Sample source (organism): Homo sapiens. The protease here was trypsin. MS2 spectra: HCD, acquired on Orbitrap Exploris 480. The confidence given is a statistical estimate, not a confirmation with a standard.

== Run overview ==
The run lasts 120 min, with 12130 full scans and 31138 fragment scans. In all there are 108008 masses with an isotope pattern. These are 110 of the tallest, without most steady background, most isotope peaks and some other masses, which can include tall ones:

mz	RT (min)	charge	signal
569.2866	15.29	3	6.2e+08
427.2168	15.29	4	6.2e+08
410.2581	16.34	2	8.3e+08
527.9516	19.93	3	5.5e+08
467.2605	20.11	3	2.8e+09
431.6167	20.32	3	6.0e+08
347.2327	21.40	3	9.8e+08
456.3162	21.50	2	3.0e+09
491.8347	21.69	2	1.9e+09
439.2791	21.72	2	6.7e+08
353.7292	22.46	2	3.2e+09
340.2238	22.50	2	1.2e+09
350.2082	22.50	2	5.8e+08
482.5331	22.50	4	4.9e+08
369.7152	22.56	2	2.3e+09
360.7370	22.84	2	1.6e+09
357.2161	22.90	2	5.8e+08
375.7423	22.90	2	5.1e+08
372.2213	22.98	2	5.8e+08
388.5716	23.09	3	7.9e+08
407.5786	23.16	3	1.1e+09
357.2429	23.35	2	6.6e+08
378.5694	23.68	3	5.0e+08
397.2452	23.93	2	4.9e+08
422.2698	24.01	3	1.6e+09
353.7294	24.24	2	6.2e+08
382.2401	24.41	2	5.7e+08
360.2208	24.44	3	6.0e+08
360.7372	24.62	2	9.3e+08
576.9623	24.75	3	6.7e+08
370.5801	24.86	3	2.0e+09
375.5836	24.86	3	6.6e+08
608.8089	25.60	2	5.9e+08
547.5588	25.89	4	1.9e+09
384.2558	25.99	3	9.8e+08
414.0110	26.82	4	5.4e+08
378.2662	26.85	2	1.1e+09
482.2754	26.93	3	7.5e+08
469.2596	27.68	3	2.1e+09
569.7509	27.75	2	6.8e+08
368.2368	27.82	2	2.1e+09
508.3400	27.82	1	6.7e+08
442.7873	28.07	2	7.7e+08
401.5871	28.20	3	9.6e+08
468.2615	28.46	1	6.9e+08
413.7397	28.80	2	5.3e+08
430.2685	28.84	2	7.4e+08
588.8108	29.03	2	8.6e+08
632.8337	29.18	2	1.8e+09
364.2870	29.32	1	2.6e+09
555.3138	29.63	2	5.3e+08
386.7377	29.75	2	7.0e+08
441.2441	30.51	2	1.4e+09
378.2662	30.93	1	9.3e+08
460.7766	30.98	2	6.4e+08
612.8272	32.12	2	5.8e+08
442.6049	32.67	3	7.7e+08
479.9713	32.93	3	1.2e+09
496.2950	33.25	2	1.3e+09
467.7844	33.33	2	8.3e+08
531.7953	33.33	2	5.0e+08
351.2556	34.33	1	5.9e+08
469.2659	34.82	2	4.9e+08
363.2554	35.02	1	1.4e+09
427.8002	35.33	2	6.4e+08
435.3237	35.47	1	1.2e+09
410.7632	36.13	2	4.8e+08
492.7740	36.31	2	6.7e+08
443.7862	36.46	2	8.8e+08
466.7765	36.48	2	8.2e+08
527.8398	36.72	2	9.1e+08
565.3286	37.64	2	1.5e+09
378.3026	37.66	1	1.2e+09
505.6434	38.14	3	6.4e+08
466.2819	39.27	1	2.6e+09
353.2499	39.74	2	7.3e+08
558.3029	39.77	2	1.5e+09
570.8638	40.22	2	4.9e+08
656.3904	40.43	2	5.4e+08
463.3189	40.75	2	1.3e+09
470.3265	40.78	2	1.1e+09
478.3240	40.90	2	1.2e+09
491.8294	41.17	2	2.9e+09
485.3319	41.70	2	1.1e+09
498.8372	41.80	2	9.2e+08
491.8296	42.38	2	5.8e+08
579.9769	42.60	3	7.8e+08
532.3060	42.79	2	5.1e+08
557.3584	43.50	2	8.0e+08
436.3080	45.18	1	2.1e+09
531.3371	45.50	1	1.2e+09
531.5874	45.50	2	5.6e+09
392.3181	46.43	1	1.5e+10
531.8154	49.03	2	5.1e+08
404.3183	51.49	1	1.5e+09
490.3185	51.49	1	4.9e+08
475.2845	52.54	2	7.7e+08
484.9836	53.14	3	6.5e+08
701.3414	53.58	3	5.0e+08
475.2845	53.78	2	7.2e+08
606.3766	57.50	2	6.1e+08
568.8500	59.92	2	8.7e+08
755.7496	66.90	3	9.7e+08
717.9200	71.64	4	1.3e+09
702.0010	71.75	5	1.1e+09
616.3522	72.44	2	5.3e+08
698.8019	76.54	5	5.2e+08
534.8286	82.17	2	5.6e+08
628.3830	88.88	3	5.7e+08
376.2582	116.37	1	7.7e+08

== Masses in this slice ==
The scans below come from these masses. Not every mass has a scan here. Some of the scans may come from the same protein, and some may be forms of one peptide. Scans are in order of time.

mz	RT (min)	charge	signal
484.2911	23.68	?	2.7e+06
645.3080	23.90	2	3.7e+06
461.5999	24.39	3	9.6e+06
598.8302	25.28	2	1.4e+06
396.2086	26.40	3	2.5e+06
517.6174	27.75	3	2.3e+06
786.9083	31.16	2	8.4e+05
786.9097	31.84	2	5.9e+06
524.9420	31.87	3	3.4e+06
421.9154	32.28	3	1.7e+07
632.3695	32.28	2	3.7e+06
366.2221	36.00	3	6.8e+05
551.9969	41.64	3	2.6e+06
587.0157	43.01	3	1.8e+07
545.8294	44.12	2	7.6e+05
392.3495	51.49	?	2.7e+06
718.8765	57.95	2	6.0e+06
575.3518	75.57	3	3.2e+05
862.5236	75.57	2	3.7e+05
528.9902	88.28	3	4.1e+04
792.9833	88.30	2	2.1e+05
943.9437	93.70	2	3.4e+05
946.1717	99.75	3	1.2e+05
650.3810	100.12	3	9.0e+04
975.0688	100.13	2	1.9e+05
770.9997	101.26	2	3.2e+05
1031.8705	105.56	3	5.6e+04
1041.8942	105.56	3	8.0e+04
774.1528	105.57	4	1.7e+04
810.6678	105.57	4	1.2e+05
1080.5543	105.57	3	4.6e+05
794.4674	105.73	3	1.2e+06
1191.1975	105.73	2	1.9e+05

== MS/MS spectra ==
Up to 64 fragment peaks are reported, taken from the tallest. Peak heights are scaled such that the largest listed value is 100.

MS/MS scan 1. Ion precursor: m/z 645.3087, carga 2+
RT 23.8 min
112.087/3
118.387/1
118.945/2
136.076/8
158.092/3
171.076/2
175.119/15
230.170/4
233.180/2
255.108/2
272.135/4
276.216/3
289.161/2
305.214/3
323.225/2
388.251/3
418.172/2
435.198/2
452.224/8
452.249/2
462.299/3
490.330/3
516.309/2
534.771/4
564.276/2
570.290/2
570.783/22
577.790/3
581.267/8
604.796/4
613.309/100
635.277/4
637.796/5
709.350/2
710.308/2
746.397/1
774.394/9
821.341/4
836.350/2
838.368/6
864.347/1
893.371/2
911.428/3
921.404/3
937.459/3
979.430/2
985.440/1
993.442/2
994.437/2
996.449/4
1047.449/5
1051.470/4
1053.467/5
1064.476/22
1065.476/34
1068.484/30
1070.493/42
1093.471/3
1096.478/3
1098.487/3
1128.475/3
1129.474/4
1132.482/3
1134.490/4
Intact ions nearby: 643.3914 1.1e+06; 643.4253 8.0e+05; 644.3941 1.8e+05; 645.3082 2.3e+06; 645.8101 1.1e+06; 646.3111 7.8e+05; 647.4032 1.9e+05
Annotated peaks: y1 +R at 175.119, y2 +N at 289.161, y3 +Y at 452.224, y4 +E at 581.267, y5 +E at 710.308, y6 +Q at 838.368, b1 +[+304.2071]-M[+15.9949] at 452.249, b3 +QE at 709.350, y1-NH3 at 158.092, y2-NH3 at 272.135, y3-NH3 at 435.198, y6-NH3 at 821.341, b2-CH4SO at 516.309, b4-CH4SO at 774.394, b5-CH4SO at 937.459, p-CH4SO++ at 613.309, imm. R-NH3 at 112.087, imm. Y at 136.076, tag ion at 305.214
Proposed peptides:
1) [+304.2071]-M[+15.9949]QEEYNR | 99%
Source protein: Myeloid cell nuclear differentiation antigen (MNDA, P41218)

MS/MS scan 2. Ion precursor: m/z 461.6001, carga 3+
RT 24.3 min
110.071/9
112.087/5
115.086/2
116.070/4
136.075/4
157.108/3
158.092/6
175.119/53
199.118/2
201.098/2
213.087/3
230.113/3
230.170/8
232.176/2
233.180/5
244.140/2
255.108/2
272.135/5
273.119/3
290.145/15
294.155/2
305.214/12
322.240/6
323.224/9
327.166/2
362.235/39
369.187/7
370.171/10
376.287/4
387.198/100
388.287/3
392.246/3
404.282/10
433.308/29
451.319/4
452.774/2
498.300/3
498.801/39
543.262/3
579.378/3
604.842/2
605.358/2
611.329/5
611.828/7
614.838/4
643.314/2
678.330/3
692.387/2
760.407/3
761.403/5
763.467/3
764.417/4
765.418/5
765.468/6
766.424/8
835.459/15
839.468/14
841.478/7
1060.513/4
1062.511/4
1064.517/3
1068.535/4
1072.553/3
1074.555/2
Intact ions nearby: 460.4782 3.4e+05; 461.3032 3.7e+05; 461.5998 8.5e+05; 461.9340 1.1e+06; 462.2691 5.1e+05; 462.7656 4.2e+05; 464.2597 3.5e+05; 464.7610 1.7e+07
Annotated peaks: y1 +R at 175.119, y2 +D at 290.145, y3 +P at 387.198, b1 +[+304.2071]-S at 392.246, b4++ +GK[+304.2071]D at 498.801, b6++ +PD at 604.842, y1-H2O at 157.108, y1-NH3 at 158.092, y2-H2O at 272.135, y2-NH3 at 273.119, y3-H2O at 369.187, y3-NH3 at 370.171, int. DP at 213.087, int. GK[+304.2071]D at 605.358, imm. R-NH3 at 112.087, tag ion at 305.214
Proposed peptides:
1) [+304.2071]-SGK[+304.2071]DPDR | 90%
Source protein: Serum amyloid A-4 protein (SAA4, P35542)

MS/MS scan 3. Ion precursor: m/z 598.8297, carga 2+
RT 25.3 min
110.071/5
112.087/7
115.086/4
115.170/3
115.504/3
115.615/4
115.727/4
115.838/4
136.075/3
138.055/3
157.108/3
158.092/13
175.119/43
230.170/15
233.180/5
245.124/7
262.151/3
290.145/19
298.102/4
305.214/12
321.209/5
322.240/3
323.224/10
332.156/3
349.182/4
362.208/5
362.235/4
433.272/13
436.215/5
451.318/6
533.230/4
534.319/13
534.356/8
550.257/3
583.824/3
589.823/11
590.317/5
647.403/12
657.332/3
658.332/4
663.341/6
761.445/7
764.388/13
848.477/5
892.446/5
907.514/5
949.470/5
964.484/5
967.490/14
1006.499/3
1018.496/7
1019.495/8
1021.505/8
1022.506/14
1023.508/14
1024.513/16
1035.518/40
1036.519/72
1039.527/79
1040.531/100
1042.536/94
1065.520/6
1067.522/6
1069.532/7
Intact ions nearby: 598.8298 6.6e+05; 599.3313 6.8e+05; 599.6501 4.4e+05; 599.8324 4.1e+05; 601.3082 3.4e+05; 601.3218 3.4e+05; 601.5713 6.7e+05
Annotated peaks: y1 +R at 175.119, y2 +S at 262.151, y3 +S at 349.182, y4 +S at 436.215, y5 +N at 550.257, y6 +L at 663.341, y7 +T at 764.388, b1 +[+304.2071]-Q at 433.272, b2 +T at 534.319, b3 +L at 647.403, b4 +N at 761.445, b5 +S at 848.477, y1-H2O at 157.108, y1-NH3 at 158.092, y2-NH3 at 245.124, y3-NH3 at 332.156, y5-NH3 at 533.230, p-H2O++ at 589.823, p-NH3++ at 590.317, imm. R-NH3 at 112.087, tag ion at 305.214
Proposed peptides:
1) [+304.2071]-QTLNSSSR | 99%
Source protein: Isoform 1 of Rho guanine nucleotide exchange factor 7 (ARHGEF7, Q14155-1) (or a close relative)

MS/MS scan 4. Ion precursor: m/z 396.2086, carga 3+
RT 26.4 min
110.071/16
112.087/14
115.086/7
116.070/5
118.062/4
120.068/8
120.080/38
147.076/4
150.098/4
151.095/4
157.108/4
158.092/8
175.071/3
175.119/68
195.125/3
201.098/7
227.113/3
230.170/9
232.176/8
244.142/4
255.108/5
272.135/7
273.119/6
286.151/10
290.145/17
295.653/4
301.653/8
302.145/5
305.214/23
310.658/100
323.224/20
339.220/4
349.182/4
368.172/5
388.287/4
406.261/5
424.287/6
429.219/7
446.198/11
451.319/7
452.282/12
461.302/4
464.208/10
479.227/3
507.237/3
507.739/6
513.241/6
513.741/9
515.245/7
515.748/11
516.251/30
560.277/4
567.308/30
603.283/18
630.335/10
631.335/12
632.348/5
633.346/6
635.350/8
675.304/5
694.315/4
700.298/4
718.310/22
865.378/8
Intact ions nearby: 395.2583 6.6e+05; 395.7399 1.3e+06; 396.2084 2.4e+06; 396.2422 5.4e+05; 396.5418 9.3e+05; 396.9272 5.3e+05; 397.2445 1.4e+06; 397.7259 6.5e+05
Annotated peaks: y1 +R at 175.119, y2 +D at 290.145, y5++ +SSR at 310.658, y6++ +D at 368.172, b1 +[+304.2071]-F at 452.282, b2 +D at 567.308, y1-H2O at 157.108, y1-NH3 at 158.092, y2-H2O at 272.135, y2-NH3 at 273.119, y3-NH3 at 429.219, y4-NH3 at 516.251, y5-NH3 at 603.283, y5-H2O++ at 301.653, y5-NH3++ at 302.145, y6-NH3 at 718.310, a1 at 424.287, int. SS-CO at 147.076, int. SS at 175.071, int. SR at 244.142, int. DSSR at 446.198, imm. R-NH3 at 112.087, imm. F at 120.080, tag ion at 305.214
Proposed peptides:
1) [+304.2071]-FDSSRDR | 95%
Source protein: Peptidyl-prolyl cis-trans isomerase FKBP1A (FKBP1A, P62942) (or a close relative)

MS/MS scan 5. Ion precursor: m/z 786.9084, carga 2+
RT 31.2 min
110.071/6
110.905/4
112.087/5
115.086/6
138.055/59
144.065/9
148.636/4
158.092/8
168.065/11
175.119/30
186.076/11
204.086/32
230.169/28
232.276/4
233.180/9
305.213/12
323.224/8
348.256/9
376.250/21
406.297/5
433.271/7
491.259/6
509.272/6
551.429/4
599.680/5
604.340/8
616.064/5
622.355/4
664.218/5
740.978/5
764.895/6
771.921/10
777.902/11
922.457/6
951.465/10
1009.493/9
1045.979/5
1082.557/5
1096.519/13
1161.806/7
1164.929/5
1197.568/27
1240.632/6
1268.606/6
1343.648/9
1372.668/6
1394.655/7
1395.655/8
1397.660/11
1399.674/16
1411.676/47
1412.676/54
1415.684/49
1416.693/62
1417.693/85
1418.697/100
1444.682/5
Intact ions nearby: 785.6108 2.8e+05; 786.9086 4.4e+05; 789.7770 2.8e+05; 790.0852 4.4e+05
Annotated peaks: y1 +R at 175.119, y5 at 491.259, y6 +L at 604.340, y10 at 922.457, y11 +S at 1009.493, y12 +S at 1096.519, y13 +T at 1197.568, b1 +[+304.2071]-A at 376.250, b9 at 1082.557, b11 +SA at 1240.632, y1-NH3 at 158.092, b8-H2O at 951.465, a1 at 348.256, p-H2O++ at 777.902, imm. R-NH3 at 112.087, tag ion at 305.213
Proposed peptides:
1) [+304.2071]-ATSSSSGSLSATGR | 99%
Source protein: Lamin-B2 (LMNB2, Q03252)

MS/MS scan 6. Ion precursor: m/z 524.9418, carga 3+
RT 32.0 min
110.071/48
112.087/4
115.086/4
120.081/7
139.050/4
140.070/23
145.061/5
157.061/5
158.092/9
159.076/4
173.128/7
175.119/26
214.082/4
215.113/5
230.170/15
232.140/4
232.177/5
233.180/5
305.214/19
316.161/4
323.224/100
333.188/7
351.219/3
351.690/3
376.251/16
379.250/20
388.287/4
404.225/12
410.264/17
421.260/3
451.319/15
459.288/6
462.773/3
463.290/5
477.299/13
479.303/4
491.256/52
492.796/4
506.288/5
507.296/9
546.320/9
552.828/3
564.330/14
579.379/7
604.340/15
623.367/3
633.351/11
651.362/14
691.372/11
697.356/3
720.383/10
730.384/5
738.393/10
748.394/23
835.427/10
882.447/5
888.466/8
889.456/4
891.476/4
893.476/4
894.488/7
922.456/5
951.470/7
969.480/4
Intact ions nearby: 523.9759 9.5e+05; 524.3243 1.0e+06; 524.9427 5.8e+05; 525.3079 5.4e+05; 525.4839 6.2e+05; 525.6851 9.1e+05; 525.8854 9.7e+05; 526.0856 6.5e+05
Same neutral mass as scan 5, in a different charge state. Recurring here: scan 5's b1, y1, y5, y6 and y10.
Annotated peaks: y1 +R at 175.119, y2 +G at 232.140, y3 +T at 333.188, y4 +A at 404.225, y5 +S at 491.256, y6 +L at 604.340, y7 +S at 691.372, y8 +G at 748.394, y9 +S at 835.427, y10 +S at 922.456, b1 +[+304.2071]-A at 376.251, b2 +T at 477.299, b3 +S at 564.330, b4 +S at 651.362, b5 +S at 738.393, b7 +SG at 882.447, b8 +S at 969.480, y1-NH3 at 158.092, y2-NH3 at 215.113, y3-NH3 at 316.161, y8-H2O at 730.384, b2-H2O at 459.288, b3-H2O at 546.320, b4-H2O at 633.351, b5-H2O at 720.383, b8-H2O at 951.470, a4 at 623.367, int. SG at 145.061, int. SA at 159.076, imm. R-NH3 at 112.087, tag ion at 305.214
Proposed peptides:
1) [+304.2071]-ATSSSSGSLSATGR | 99%
Source protein: Lamin-B2 (LMNB2, Q03252)

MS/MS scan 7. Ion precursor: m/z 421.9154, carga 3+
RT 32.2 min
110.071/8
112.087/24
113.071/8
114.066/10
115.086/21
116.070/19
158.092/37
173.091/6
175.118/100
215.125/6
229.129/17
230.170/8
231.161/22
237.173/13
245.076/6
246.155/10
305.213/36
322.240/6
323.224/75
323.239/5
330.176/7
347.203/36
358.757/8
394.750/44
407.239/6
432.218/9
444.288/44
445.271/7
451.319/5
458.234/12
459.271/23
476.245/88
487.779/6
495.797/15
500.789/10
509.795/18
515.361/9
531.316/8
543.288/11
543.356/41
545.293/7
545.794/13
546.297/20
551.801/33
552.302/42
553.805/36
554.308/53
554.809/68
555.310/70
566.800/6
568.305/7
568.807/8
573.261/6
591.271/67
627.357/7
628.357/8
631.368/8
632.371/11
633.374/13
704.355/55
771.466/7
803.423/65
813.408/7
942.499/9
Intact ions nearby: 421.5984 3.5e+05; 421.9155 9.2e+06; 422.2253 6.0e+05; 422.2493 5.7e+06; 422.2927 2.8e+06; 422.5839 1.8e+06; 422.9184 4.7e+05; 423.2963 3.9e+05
Annotated peaks: y1 +R at 175.118, y2 +A at 246.155, y3 +T at 347.203, y4 +E at 476.245, y5 +D at 591.271, y6 +L at 704.355, y7 +V at 803.423, b1++ +[+304.2071]-R at 231.161, b4++ +VLD at 394.750, b5++ +E at 459.271, b6++ +T at 509.795, y1-NH3 at 158.092, y2-NH3 at 229.129, y3-NH3 at 330.176, y4-H2O at 458.234, y5-H2O at 573.261, b2-NH3 at 543.356, b4-NH3 at 771.466, b6-H2O++ at 500.789, p++ at 632.371, int. TA at 173.091, int. DE at 245.076, imm. R-NH3 at 112.087, tag ion at 305.213
Proposed peptides:
1) [+304.2071]-RVLDETAR | 99%
Source protein: Lamin-B2 (LMNB2, Q03252)

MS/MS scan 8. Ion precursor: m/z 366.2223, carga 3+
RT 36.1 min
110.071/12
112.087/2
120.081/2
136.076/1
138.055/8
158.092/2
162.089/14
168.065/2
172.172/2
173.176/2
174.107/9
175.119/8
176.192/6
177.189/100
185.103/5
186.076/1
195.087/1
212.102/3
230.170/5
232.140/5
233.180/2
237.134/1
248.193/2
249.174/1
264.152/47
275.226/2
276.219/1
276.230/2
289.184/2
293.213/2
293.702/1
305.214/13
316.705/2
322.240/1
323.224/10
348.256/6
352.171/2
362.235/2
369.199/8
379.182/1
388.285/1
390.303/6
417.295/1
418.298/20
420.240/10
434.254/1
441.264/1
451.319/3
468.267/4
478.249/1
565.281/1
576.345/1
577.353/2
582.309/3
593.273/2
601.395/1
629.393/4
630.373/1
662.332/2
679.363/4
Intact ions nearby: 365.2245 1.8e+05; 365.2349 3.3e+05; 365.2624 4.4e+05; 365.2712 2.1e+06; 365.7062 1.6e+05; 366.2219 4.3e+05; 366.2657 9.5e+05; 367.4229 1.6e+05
Annotated peaks: y1 +R at 175.119, y2 +G at 232.140, y3 +H at 369.199, y3++ at 185.103, y4 +V at 468.267, y5 +N at 582.309, y6 +P at 679.363, b1 +[+304.2071]-L at 418.298, b3 +PN at 629.393, y1-NH3 at 158.092, y3-NH3 at 352.171, y5-NH3 at 565.281, y6-NH3 at 662.332, a1 at 390.303, a3 at 601.395, imm. H at 110.071, imm. R-NH3 at 112.087, tag ion at 305.214
Proposed peptides:
1) [+304.2071]-LPNVHGR | 99%
Source protein: Aminoacyl tRNA synthase complex-interacting multifunctional protein 2 (AIMP2, Q13155)

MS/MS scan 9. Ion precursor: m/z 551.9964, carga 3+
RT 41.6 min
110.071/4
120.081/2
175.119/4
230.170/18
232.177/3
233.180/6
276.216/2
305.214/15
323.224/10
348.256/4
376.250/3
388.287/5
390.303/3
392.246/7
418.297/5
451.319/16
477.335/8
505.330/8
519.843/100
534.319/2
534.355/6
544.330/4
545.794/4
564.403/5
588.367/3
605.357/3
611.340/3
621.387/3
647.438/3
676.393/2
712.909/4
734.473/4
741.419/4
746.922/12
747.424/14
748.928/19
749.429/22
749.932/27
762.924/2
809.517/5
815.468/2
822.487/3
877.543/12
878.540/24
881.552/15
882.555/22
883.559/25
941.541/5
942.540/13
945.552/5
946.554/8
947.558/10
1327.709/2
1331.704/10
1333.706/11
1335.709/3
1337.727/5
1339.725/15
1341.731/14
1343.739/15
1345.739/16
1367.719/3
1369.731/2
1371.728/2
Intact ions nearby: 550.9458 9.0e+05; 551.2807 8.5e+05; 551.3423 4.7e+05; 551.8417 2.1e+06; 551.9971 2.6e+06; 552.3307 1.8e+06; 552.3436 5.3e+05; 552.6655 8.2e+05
Annotated peaks: y1 +K[+304.2071] at 451.319, y2 +L at 564.403, y4 +EE at 822.487, b1 +[+304.2071]-A at 376.250, b3 +AS at 534.319, b4 +A at 605.357, b5 +A at 676.393, b8++ +REE at 545.794, b6-NH3 at 815.468, a1 at 348.256, tag ion at 305.214
Proposed peptides:
1) [+304.2071]-AASAAREELK[+304.2071] | 90%
Source protein: Lamin-B2 (LMNB2, Q03252)

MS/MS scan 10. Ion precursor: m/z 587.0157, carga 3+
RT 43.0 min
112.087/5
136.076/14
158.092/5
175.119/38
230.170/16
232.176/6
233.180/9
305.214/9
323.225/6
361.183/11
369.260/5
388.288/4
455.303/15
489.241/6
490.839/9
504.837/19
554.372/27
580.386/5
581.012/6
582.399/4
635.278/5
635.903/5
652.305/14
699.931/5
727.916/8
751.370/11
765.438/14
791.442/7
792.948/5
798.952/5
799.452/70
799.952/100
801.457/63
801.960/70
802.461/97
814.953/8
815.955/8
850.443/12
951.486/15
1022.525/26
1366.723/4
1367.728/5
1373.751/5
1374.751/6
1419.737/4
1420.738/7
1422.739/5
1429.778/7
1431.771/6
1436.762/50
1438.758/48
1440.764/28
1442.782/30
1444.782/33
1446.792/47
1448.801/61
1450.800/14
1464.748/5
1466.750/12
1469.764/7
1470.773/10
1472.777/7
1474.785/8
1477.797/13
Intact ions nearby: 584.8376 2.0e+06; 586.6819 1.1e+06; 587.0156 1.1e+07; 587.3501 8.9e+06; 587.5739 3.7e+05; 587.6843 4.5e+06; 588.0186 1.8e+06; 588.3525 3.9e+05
Annotated peaks: y1 +R at 175.119, y3 +GE at 361.183, y4 +Q at 489.241, y5 +Y at 652.305, y6 +V at 751.370, y7 +V at 850.443, y8 +T at 951.486, y9 +A at 1022.525, b1++ +[+304.2071]-K[+304.2071] at 369.260, b3++ +AT at 455.303, b4++ +V at 504.837, b5++ +V at 554.372, b6++ +Y at 635.903, b7++ +Q at 699.931, y1-NH3 at 158.092, y5-NH3 at 635.278, p-H2O+++ at 581.012, imm. R-NH3 at 112.087, imm. Y at 136.076, tag ion at 305.214
Proposed peptides:
1) [+304.2071]-K[+304.2071]ATVVYQGER | 99%
Source protein: Beta-2-glycoprotein 1 (APOH, P02749)

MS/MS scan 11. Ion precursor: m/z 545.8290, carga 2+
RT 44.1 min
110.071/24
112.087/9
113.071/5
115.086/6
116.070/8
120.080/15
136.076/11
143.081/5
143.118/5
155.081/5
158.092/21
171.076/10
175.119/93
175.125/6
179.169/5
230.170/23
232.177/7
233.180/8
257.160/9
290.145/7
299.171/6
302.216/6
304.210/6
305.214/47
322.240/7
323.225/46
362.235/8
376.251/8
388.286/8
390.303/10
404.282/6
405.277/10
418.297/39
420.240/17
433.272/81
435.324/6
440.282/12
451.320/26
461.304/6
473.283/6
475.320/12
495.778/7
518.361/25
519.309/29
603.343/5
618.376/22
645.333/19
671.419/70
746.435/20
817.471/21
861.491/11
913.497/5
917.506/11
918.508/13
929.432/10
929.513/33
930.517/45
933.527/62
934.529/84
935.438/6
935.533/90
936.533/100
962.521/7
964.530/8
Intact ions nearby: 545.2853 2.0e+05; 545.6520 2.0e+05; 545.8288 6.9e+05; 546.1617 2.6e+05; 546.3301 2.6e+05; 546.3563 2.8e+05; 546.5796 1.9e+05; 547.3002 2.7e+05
Annotated peaks: y1 +R at 175.119, y4 +QAV at 473.283, y6 +VV at 671.419, b1 +[+304.2071]-D at 420.240, b2 +V at 519.309, b3 +V at 618.376, b4 +Q at 746.435, b5 +A at 817.471, y1-NH3 at 158.092, y2-NH3 at 257.160, int. VQA at 299.171, imm. R-NH3 at 112.087, tag ion at 305.214
Proposed peptides:
1) [+304.2071]-DVVQAVR | 98%
Source protein: 1-phosphatidylinositol 4,5-bisphosphate phosphodiesterase delta-3 (PLCD3, Q8N3E9)

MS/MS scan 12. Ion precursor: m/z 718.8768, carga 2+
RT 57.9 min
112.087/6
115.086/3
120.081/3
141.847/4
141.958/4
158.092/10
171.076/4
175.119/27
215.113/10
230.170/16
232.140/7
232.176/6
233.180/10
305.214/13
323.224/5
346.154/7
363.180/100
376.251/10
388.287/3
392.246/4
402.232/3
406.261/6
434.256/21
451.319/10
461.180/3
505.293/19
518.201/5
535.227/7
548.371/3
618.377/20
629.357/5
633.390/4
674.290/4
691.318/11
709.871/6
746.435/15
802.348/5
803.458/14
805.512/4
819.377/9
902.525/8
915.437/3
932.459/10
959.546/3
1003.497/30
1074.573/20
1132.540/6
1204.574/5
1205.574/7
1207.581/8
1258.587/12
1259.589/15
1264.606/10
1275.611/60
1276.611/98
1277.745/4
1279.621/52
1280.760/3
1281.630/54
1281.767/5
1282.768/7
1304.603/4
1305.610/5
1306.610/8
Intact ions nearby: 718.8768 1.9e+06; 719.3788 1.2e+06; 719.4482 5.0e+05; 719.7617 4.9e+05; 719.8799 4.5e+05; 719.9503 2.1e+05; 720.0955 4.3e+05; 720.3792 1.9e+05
Annotated peaks: y1 +R at 175.119, y2 +G at 232.140, y3 +M at 363.180, y5 +GD at 535.227, y7 +GV at 691.318, y8 +Q at 819.377, y9 +L at 932.459, y10 +A at 1003.497, b1 +[+304.2071]-E at 434.256, b2 +A at 505.293, b3 +L at 618.377, b4 +Q at 746.435, b5 +G at 803.458, b6 +V at 902.525, b7 +G at 959.546, b8 +D at 1074.573, y1-NH3 at 158.092, y2-NH3 at 215.113, y3-NH3 at 346.154, y4-NH3 at 461.180, y5-NH3 at 518.201, y7-NH3 at 674.290, y8-NH3 at 802.348, y9-NH3 at 915.437, a1 at 406.261, p-H2O++ at 709.871, imm. R-NH3 at 112.087, tag ion at 305.214
Proposed peptides:
1) [+304.2071]-EALQGVGDMGR | 99%
Source protein: Serum amyloid A-4 protein (SAA4, P35542)

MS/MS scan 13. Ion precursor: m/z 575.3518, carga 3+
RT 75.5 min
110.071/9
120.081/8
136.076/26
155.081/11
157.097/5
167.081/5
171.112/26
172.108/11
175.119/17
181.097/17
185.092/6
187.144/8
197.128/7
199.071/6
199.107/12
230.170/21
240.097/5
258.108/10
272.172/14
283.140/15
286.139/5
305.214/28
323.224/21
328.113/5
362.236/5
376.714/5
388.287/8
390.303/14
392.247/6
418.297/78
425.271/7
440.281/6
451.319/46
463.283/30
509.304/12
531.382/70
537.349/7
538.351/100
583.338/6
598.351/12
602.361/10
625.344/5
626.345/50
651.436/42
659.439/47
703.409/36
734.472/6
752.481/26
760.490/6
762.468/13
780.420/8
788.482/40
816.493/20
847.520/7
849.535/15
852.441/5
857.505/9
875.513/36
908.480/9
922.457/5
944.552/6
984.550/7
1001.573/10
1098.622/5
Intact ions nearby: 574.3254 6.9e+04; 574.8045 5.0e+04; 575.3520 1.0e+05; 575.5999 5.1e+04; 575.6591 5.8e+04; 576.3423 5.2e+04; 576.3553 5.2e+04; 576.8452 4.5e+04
Annotated peaks: y1 +K[+304.2071] at 451.319, y2 +S at 538.351, y3 +L at 651.436, y4 +T at 752.481, y5 +P at 849.535, y5++ at 425.271, b1 +[+304.2071]-L at 418.297, b2 +I at 531.382, b3 +Q at 659.439, b4 +E at 788.482, b5 +S at 875.513, y4-H2O at 734.472, b5-H2O at 857.505, a1 at 390.303, a4 at 760.490, a5 at 847.520, int. SP-CO at 157.097, int. SP-H2O at 167.081, int. PT-CO at 171.112, int. PT-H2O at 181.097, int. SP at 185.092, int. PT at 199.107, int. QE-H2O at 240.097, int. QE at 258.108, int. SPT at 286.139, tag ion at 305.214
Proposed peptides:
1) [+304.2071]-LIQESPTLSK[+304.2071] | 99%
Source protein: Lysophospholipid acyltransferase 5 (LPCAT3, Q6P1A2)

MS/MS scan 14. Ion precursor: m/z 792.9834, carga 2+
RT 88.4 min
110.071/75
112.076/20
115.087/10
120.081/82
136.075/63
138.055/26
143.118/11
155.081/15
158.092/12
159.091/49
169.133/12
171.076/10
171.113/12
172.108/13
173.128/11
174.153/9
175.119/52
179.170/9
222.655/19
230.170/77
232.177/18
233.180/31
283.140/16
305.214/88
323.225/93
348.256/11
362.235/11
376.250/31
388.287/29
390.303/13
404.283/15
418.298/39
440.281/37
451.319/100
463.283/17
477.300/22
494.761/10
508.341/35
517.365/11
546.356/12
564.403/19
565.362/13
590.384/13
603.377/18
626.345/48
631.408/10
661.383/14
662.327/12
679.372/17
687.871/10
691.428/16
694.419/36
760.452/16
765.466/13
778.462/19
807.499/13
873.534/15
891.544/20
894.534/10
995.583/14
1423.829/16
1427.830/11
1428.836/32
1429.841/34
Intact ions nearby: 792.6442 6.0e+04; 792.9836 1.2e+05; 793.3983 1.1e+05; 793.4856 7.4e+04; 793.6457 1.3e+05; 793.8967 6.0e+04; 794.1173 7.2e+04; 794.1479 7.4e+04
Annotated peaks: y1 +K[+304.2071] at 451.319, y2 +G at 508.341, y3 +W at 694.419, y4 +L at 807.499, y5 +S at 894.534, y6 +T at 995.583, b1 +[+304.2071]-A at 376.250, b2 +T at 477.300, b3 +I at 590.384, b4 +T at 691.428, b5 +S at 778.462, b6 +L at 891.544, b5-H2O at 760.452, b6-H2O at 873.534, a1 at 348.256, imm. W at 159.091, tag ion at 305.214
Proposed peptides:
1) [+304.2071]-ATITSLWGK[+304.2071] | 99%
Source protein: Hemoglobin subunit gamma-2 (HBG2, P69892) (or a close relative)

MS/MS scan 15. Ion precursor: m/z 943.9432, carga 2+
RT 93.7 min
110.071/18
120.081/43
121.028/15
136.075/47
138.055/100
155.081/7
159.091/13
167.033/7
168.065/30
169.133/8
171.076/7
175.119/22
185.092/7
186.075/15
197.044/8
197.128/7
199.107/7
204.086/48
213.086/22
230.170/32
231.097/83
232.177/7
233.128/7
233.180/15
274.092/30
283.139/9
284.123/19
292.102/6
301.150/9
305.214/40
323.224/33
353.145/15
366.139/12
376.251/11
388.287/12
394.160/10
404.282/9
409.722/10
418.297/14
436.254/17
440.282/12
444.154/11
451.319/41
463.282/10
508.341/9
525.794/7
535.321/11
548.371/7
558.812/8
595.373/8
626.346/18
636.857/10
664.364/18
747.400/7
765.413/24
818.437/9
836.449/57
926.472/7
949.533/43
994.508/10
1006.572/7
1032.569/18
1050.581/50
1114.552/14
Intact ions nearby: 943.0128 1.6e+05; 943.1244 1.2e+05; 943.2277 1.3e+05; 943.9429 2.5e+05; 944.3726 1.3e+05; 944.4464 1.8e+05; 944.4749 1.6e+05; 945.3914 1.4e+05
Annotated peaks: y2 +PD at 231.097, y3 +Y at 394.160, b1 +[+304.2071]-M at 436.254, b2 +V at 535.321, b3 +E at 664.364, b4 +T at 765.413, b5 +A at 836.449, b6 +L at 949.533, b7 +T at 1050.581, y2-H2O at 213.086, b4-H2O at 747.400, b5-H2O at 818.437, b7-H2O at 1032.569, int. PDA at 284.123, int. PDAC[+57.0215] at 444.154, imm. Y at 136.075, tag ion at 305.214
Proposed peptides:
1) [+304.2071]-MVETALTPDAC[+57.0215]YPD | 99%
Source protein: Immunoglobulin J chain (JCHAIN, P01591)

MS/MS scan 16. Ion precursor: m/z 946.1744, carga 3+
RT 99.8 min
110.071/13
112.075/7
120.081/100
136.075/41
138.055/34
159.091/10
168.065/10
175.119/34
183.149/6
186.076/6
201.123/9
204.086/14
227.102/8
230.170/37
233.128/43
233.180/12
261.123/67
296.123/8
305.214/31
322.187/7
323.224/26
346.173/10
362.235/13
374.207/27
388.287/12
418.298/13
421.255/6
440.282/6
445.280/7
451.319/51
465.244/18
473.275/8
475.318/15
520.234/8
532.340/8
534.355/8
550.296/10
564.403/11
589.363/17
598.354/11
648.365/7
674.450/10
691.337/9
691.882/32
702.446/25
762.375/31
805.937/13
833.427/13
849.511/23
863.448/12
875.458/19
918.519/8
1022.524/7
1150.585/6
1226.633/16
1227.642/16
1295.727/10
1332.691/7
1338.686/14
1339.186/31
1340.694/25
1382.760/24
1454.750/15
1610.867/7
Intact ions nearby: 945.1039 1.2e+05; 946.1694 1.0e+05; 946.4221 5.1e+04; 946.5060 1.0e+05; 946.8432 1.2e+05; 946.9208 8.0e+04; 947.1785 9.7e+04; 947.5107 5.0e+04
Annotated peaks: y1 +R at 175.119, y2 +F at 322.187, y3 +V at 421.255, y4 +E at 550.296, y8 at 1295.727, y8++ at 648.365, y9 +S at 1382.760, y9++ at 691.882, y11 +LD at 1610.867, y11++ at 805.937, y12++ +D at 863.448, b1 +[+304.2071]-G at 362.235, b2 +I at 475.318, b3 +G at 532.340, b4 +G at 589.363, b5 +I at 702.446, b6 +F at 849.511, b9 +FDD at 1226.633, b11 +LD at 1454.750, a5 at 674.450, imm. F at 120.081, tag ion at 305.214, b9 isotope at 1227.642
Proposed peptides:
1) [+304.2071]-GIGGIFFDDLDSPSK[+304.2071]EEVFR | 99%
Source protein: Oxygen-dependent coproporphyrinogen-III oxidase, mitochondrial (CPOX, P36551)

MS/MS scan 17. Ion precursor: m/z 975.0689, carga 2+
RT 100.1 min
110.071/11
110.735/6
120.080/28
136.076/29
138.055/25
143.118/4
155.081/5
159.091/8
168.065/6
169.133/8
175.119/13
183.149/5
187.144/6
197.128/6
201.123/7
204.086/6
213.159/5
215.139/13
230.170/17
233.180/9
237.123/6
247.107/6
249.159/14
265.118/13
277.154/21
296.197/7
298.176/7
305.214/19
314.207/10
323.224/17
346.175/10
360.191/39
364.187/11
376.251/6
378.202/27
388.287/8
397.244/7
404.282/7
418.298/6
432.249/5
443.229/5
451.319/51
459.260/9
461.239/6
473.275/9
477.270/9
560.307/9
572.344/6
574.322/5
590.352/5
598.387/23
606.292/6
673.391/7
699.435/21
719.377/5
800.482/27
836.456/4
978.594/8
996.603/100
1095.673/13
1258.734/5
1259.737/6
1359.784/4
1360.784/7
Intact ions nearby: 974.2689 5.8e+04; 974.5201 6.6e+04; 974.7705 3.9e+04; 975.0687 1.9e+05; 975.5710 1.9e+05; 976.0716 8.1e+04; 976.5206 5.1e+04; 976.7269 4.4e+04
Annotated peaks: y1 +K[+304.2071] at 451.319, y2 +F at 598.387, y3 +T at 699.435, y4 +T at 800.482, y6 +PV at 996.603, y7 +V at 1095.673, y8 +Y at 1258.734, y9 +T at 1359.784, b2 +LY at 277.154, b3 +T at 378.202, b5 +LV at 590.352, y6-H2O at 978.594, b3-H2O at 360.191, b4-H2O at 473.275, b5-H2O at 572.344, b6-H2O at 673.391, b7-H2O at 836.456, a2 at 249.159, int. VP-CO at 169.133, int. TL-CO at 187.144, int. VP at 197.128, int. VT at 201.123, int. LV at 213.159, int. TL at 215.139, int. YT-CO at 237.123, int. YT-H2O at 247.107, int. YT at 265.118, int. VPV at 296.197, int. PVT at 298.176, int. TLV at 314.207, int. VTY-H2O at 346.175, int. VTY at 364.187, int. VPVT at 397.244, int. YVPV at 459.260, int. TYVP at 461.239, int. YTLV at 477.270, imm. F at 120.080, imm. Y at 136.076, tag ion at 305.214, y8 isotope at 1259.737, y9 isotope at 1360.784
Proposed peptides:
1) LYTLVTYVPVTTFK[+304.2071] | 99%
Source protein: Large ribosomal subunit protein eL31 (RPL31, P62899)

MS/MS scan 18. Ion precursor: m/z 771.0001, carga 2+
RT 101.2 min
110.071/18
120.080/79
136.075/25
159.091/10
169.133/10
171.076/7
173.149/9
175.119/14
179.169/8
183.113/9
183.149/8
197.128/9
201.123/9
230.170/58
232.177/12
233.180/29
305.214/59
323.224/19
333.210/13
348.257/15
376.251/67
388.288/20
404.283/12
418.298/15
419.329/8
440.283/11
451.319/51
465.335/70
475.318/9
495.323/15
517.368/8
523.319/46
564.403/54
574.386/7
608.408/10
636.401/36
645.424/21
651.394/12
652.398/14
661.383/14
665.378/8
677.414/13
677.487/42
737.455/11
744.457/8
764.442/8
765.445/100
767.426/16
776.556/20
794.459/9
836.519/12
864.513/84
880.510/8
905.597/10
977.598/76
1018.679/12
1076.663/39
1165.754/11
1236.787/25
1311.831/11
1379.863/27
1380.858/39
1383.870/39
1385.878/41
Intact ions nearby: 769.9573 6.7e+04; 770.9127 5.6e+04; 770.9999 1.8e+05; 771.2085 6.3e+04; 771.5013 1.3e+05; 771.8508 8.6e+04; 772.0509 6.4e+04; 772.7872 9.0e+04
Annotated peaks: y1 +K[+304.2071] at 451.319, y2 +I at 564.403, y3 +L at 677.487, y7 at 1165.754, b1 +[+304.2071]-A at 376.251, b2 +V at 475.318, b5 +EFL at 864.513, b6 +L at 977.598, a1 at 348.257, a5 at 836.519, imm. F at 120.080, tag ion at 305.214
Proposed peptides:
1) [+304.2071]-AVEFLLIK[+304.2071] | 90%
Source protein: Dynein axonemal heavy chain 17 (DNAH17, Q9UFH2)

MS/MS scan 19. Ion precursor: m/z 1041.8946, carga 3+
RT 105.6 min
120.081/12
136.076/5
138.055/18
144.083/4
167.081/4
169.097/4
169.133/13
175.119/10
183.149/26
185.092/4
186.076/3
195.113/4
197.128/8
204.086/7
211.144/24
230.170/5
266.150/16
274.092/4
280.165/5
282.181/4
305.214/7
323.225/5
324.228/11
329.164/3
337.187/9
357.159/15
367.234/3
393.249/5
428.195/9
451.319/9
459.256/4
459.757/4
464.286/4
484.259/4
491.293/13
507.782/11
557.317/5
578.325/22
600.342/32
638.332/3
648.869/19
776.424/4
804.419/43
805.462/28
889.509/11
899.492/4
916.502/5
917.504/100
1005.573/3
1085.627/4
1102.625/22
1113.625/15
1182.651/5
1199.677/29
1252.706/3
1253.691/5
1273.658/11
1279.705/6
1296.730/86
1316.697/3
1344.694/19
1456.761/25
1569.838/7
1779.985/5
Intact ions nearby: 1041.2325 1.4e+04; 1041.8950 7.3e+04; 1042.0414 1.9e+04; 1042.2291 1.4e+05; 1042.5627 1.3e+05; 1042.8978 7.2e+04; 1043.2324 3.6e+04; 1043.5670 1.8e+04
Annotated peaks: y1 +R at 175.119, y7 at 805.462, y9 +SI at 1005.573, y10 +P at 1102.625, y11 +P at 1199.677, y11++ at 600.342, y12 +P at 1296.730, y12++ at 648.869, y13 +C[+57.0215] at 1456.761, y14 +I at 1569.838, y16 +PI at 1779.985, b1 +[+304.2071]-W at 491.293, b2 +S at 578.325, b4 +PE at 804.419, b5 +L at 917.504, b7 +PV at 1113.625, b8 +C[+57.0215] at 1273.658, b9 +A at 1344.694, y11-NH3 at 1182.651, y12-NH3 at 1279.705, y14-H2O++ at 776.424, b5-H2O at 899.492, a5 at 889.509, a7 at 1085.627, a9 at 1316.697, int. SP-H2O at 167.081, int. AP at 169.097, int. PV-CO at 169.133, int. LP-CO at 183.149, int. SP at 185.092, int. PP at 195.113, int. PV at 197.128, int. LP at 211.144, int. API at 282.181, int. PII at 324.228, int. PVC[+57.0215] at 357.159, int. PVC[+57.0215]A at 428.195, int. PIIC[+57.0215] at 484.259, int. PVC[+57.0215]API at 638.332, imm. F at 120.081, tag ion at 305.214
Proposed peptides:
1) [+304.2071]-WSPELPVC[+57.0215]APIIC[+57.0215]PPPSIPTFATLR | 99%
Source protein: Beta-2-glycoprotein 1 (APOH, P02749)

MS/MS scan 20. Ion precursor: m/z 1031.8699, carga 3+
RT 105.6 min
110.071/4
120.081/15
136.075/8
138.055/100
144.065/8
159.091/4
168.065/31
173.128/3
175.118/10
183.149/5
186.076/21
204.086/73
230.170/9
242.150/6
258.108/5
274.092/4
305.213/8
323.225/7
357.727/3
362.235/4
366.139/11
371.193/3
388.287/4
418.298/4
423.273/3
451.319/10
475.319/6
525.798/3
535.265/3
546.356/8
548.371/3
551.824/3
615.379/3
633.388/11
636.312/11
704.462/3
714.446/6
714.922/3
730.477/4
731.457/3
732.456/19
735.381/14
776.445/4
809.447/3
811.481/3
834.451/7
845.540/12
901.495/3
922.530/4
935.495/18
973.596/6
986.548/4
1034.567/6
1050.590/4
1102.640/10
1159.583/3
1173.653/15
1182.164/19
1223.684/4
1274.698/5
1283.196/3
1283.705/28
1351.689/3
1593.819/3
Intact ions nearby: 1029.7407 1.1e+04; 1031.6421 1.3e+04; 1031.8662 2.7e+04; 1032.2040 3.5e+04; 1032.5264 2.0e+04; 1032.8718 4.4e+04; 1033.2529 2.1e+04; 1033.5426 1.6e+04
Annotated peaks: y1 +R at 175.118, y4 +SLC[+57.0215] at 535.265, y5 +T at 636.312, y6 +V at 735.381, y7 +V at 834.451, y8 +T at 935.495, y9 +V at 1034.567, b1 +[+304.2071]-G at 362.235, b2 +I at 475.319, b3 +A at 546.356, b4 +S at 633.388, b5 +V at 732.456, b6 +L at 845.540, b7 +Q at 973.596, b8 +E at 1102.640, b4-H2O at 615.379, b5-H2O at 714.446, a5 at 704.462, ox HexNAc fragment at 138.055, ox HexNAc fragment at 144.065, ox HexNAc-2H2O at 168.065, ox HexNAc-H2O at 186.076, ox HexNAc at 204.086, ox HexHexNAc at 366.139, Y0++ at 1182.164, Y1++ at 1283.705, int. LQ at 242.150, int. QE at 258.108, int. LQE at 371.193, tag ion at 305.213
Proposed peptides:
1) [+304.2071]-GIASVLQELN[+730.2644]VTVVTSLC[+57.0215]R | 90%
Source protein: Neutrophil elastase (ELANE, P08246)

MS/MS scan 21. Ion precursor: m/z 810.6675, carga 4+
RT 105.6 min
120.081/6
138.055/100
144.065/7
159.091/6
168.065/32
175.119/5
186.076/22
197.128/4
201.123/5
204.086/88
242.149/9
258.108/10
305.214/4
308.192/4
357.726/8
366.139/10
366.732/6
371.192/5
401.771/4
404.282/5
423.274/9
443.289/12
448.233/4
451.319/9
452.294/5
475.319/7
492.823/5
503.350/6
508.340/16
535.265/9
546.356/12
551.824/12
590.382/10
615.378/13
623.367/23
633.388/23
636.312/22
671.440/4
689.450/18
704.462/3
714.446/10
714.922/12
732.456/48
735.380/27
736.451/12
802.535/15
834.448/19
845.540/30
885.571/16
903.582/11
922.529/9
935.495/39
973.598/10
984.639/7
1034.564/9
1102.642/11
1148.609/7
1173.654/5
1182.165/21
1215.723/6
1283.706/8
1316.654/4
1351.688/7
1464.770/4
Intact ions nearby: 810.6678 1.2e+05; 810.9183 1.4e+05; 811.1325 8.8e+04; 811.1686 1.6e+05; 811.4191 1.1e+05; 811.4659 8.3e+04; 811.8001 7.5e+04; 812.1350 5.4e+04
Annotated peaks: y1 +R at 175.119, y3 +LC[+57.0215] at 448.233, y4 +S at 535.265, y5 +T at 636.312, y6 +V at 735.380, y7 +V at 834.448, y8 +T at 935.495, y9 +V at 1034.564, y10 +N at 1148.609, b2 +[+304.2071]-GI at 475.319, b3 +A at 546.356, b4 +S at 633.388, b5 +V at 732.456, b6 +L at 845.540, b7 +Q at 973.598, b8 +E at 1102.642, b9 +L at 1215.723, b4-H2O at 615.378, b5-H2O at 714.446, a5 at 704.462, ox HexNAc fragment at 138.055, ox HexNAc fragment at 144.065, ox HexNAc-2H2O at 168.065, ox HexNAc-H2O at 186.076, ox HexNAc at 204.086, ox HexHexNAc at 366.139, Y0++ at 1182.165, Y1++ at 1283.706, int. VT at 201.123, int. LQ at 242.149, int. QE at 258.108, int. LQE at 371.192, tag ion at 305.214
Proposed peptides:
1) [+304.2071]-GIASVLQELNVTVVTSLC[+57.0215]R, glycosylated (about 876 Da of glycan, composition uncertain) | 90%
Source protein: Neutrophil elastase (ELANE, P08246)

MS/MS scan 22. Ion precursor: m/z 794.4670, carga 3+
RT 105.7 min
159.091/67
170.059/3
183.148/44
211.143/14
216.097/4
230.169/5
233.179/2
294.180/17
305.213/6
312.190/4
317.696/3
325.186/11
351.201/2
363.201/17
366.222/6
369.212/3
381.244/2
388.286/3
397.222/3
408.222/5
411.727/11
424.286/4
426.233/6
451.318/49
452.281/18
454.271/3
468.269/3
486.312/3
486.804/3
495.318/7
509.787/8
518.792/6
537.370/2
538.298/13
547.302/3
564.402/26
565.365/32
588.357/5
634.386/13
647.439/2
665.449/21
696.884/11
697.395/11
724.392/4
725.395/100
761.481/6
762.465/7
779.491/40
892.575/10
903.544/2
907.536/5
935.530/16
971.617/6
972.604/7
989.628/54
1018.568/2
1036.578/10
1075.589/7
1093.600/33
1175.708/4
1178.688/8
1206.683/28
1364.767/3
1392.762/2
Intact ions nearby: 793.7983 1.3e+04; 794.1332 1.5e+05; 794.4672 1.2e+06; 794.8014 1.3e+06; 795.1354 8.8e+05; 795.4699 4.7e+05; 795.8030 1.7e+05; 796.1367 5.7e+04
Annotated peaks: y1 +K[+304.2071] at 451.318, y2 +L at 564.402, y3 +T at 665.449, y4 +N at 779.491, y5 +I at 892.575, y6 +P at 989.628, y6++ at 495.318, y7 +W at 1175.708, y7++ at 588.357, b1 +[+304.2071]-F at 452.281, b2 +I at 565.365, b3 +C[+57.0215] at 725.395, b5 +PL at 935.530, b6 +T at 1036.578, b7 +G at 1093.600, b8 +L at 1206.683, b9 +W at 1392.762, y3-H2O at 647.439, y4-H2O at 761.481, y4-NH3 at 762.465, y4-H2O++ at 381.244, y6-H2O at 971.617, y6-NH3 at 972.604, y6-H2O++ at 486.312, y6-NH3++ at 486.804, b6-H2O at 1018.568, b7-H2O at 1075.589, a1 at 424.286, a2 at 537.370, a3 at 697.395, a5 at 907.536, a8 at 1178.688, a9 at 1364.767, int. PL-CO at 183.148, int. PL at 211.143, int. NT at 216.097, int. PLT-H2O at 294.180, int. PLT at 312.190, int. PIN at 325.186, int. PLTG at 369.212, int. LWP at 397.222, int. PINT at 426.233, imm. W at 159.091, tag ion at 305.213
Proposed peptides:
1) [+304.2071]-FIC[+57.0215]PLTGLWPINTLK[+304.2071] | 99%
Source protein: Beta-2-glycoprotein 1 (APOH, P02749)

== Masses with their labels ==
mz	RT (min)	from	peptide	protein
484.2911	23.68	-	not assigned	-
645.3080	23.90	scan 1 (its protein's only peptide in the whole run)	[+304.2071]-M[+15.9949]QEEYNR	MNDA (rests on one peptide)
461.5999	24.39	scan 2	[+304.2071]-SGK[+304.2071]DPDR	SAA4
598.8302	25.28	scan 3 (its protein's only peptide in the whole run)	[+304.2071]-QTLNSSSR	ARHGEF7 (or a close relative) (rests on one peptide)
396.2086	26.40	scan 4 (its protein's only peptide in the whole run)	[+304.2071]-FDSSRDR	FKBP1A (or a close relative) (rests on one peptide)
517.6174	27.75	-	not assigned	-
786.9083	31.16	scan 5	[+304.2071]-ATSSSSGSLSATGR	LMNB2
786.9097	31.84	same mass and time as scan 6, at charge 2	[+304.2071]-ATSSSSGSLSATGR	LMNB2
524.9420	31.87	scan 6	[+304.2071]-ATSSSSGSLSATGR	LMNB2
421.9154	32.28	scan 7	[+304.2071]-RVLDETAR	LMNB2
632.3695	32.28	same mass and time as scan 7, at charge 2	[+304.2071]-RVLDETAR	LMNB2
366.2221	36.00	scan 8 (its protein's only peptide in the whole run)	[+304.2071]-LPNVHGR	AIMP2 (rests on one peptide)
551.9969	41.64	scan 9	[+304.2071]-AASAAREELK[+304.2071]	LMNB2
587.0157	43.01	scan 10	[+304.2071]-K[+304.2071]ATVVYQGER	APOH
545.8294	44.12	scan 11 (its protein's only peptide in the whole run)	[+304.2071]-DVVQAVR	PLCD3 (rests on one peptide)
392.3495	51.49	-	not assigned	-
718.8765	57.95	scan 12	[+304.2071]-EALQGVGDMGR	SAA4
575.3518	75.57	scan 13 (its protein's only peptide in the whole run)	[+304.2071]-LIQESPTLSK[+304.2071]	LPCAT3 (rests on one peptide)
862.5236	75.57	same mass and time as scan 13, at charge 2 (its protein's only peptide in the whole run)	[+304.2071]-LIQESPTLSK[+304.2071]	LPCAT3 (rests on one peptide)
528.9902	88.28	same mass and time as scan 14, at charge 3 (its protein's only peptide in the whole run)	[+304.2071]-ATITSLWGK[+304.2071]	HBG2 (or a close relative) (rests on one peptide)
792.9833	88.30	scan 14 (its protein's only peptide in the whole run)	[+304.2071]-ATITSLWGK[+304.2071]	HBG2 (or a close relative) (rests on one peptide)
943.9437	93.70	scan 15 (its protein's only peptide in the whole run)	[+304.2071]-MVETALTPDAC[+57.0215]YPD	JCHAIN (rests on one peptide)
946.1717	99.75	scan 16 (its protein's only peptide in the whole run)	[+304.2071]-GIGGIFFDDLDSPSK[+304.2071]EEVFR	CPOX (rests on one peptide)
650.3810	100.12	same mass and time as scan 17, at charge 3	LYTLVTYVPVTTFK[+304.2071]	RPL31
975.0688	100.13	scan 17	LYTLVTYVPVTTFK[+304.2071]	RPL31
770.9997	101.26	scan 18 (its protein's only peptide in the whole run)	[+304.2071]-AVEFLLIK[+304.2071]	DNAH17 (rests on one peptide)
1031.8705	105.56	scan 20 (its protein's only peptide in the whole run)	[+304.2071]-GIASVLQELN[+730.2644]VTVVTSLC[+57.0215]R	ELANE (rests on one peptide)
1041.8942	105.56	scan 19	[+304.2071]-WSPELPVC[+57.0215]APIIC[+57.0215]PPPSIPTFATLR	APOH
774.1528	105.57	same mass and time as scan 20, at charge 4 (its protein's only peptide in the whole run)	[+304.2071]-GIASVLQELN[+730.2644]VTVVTSLC[+57.0215]R	ELANE (rests on one peptide)
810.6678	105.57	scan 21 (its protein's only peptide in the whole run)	[+304.2071]-GIASVLQELNVTVVTSLC[+57.0215]R with an N-glycan of about 876 Da, composition not settled	ELANE (rests on one peptide)
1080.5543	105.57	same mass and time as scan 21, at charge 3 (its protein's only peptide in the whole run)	[+304.2071]-GIASVLQELNVTVVTSLC[+57.0215]R plus an N-glycan near 876 Da; its composition is open	ELANE (rests on one peptide)
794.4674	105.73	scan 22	[+304.2071]-FIC[+57.0215]PLTGLWPINTLK[+304.2071]	APOH
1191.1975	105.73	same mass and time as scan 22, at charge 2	[+304.2071]-FIC[+57.0215]PLTGLWPINTLK[+304.2071]	APOH

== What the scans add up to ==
- Scans 2 and 12: 2 peptides of Serum amyloid A-4 protein (SAA4, P35542). These scans cover residues 27-37 and 114-120 of its 130 residues.
- Scans 5, 6, 7 and 9: 3 peptides of Lamin-B2 (LMNB2, Q03252). These scans cover residues 105-112, 299-308 and 417-430 of its 620 residues.
- Scans 10, 19 and 22: 3 peptides of Beta-2-glycoprotein 1 (APOH, P02749). These scans cover residues 64-78, 130-154 and 270-279 of its 345 residues.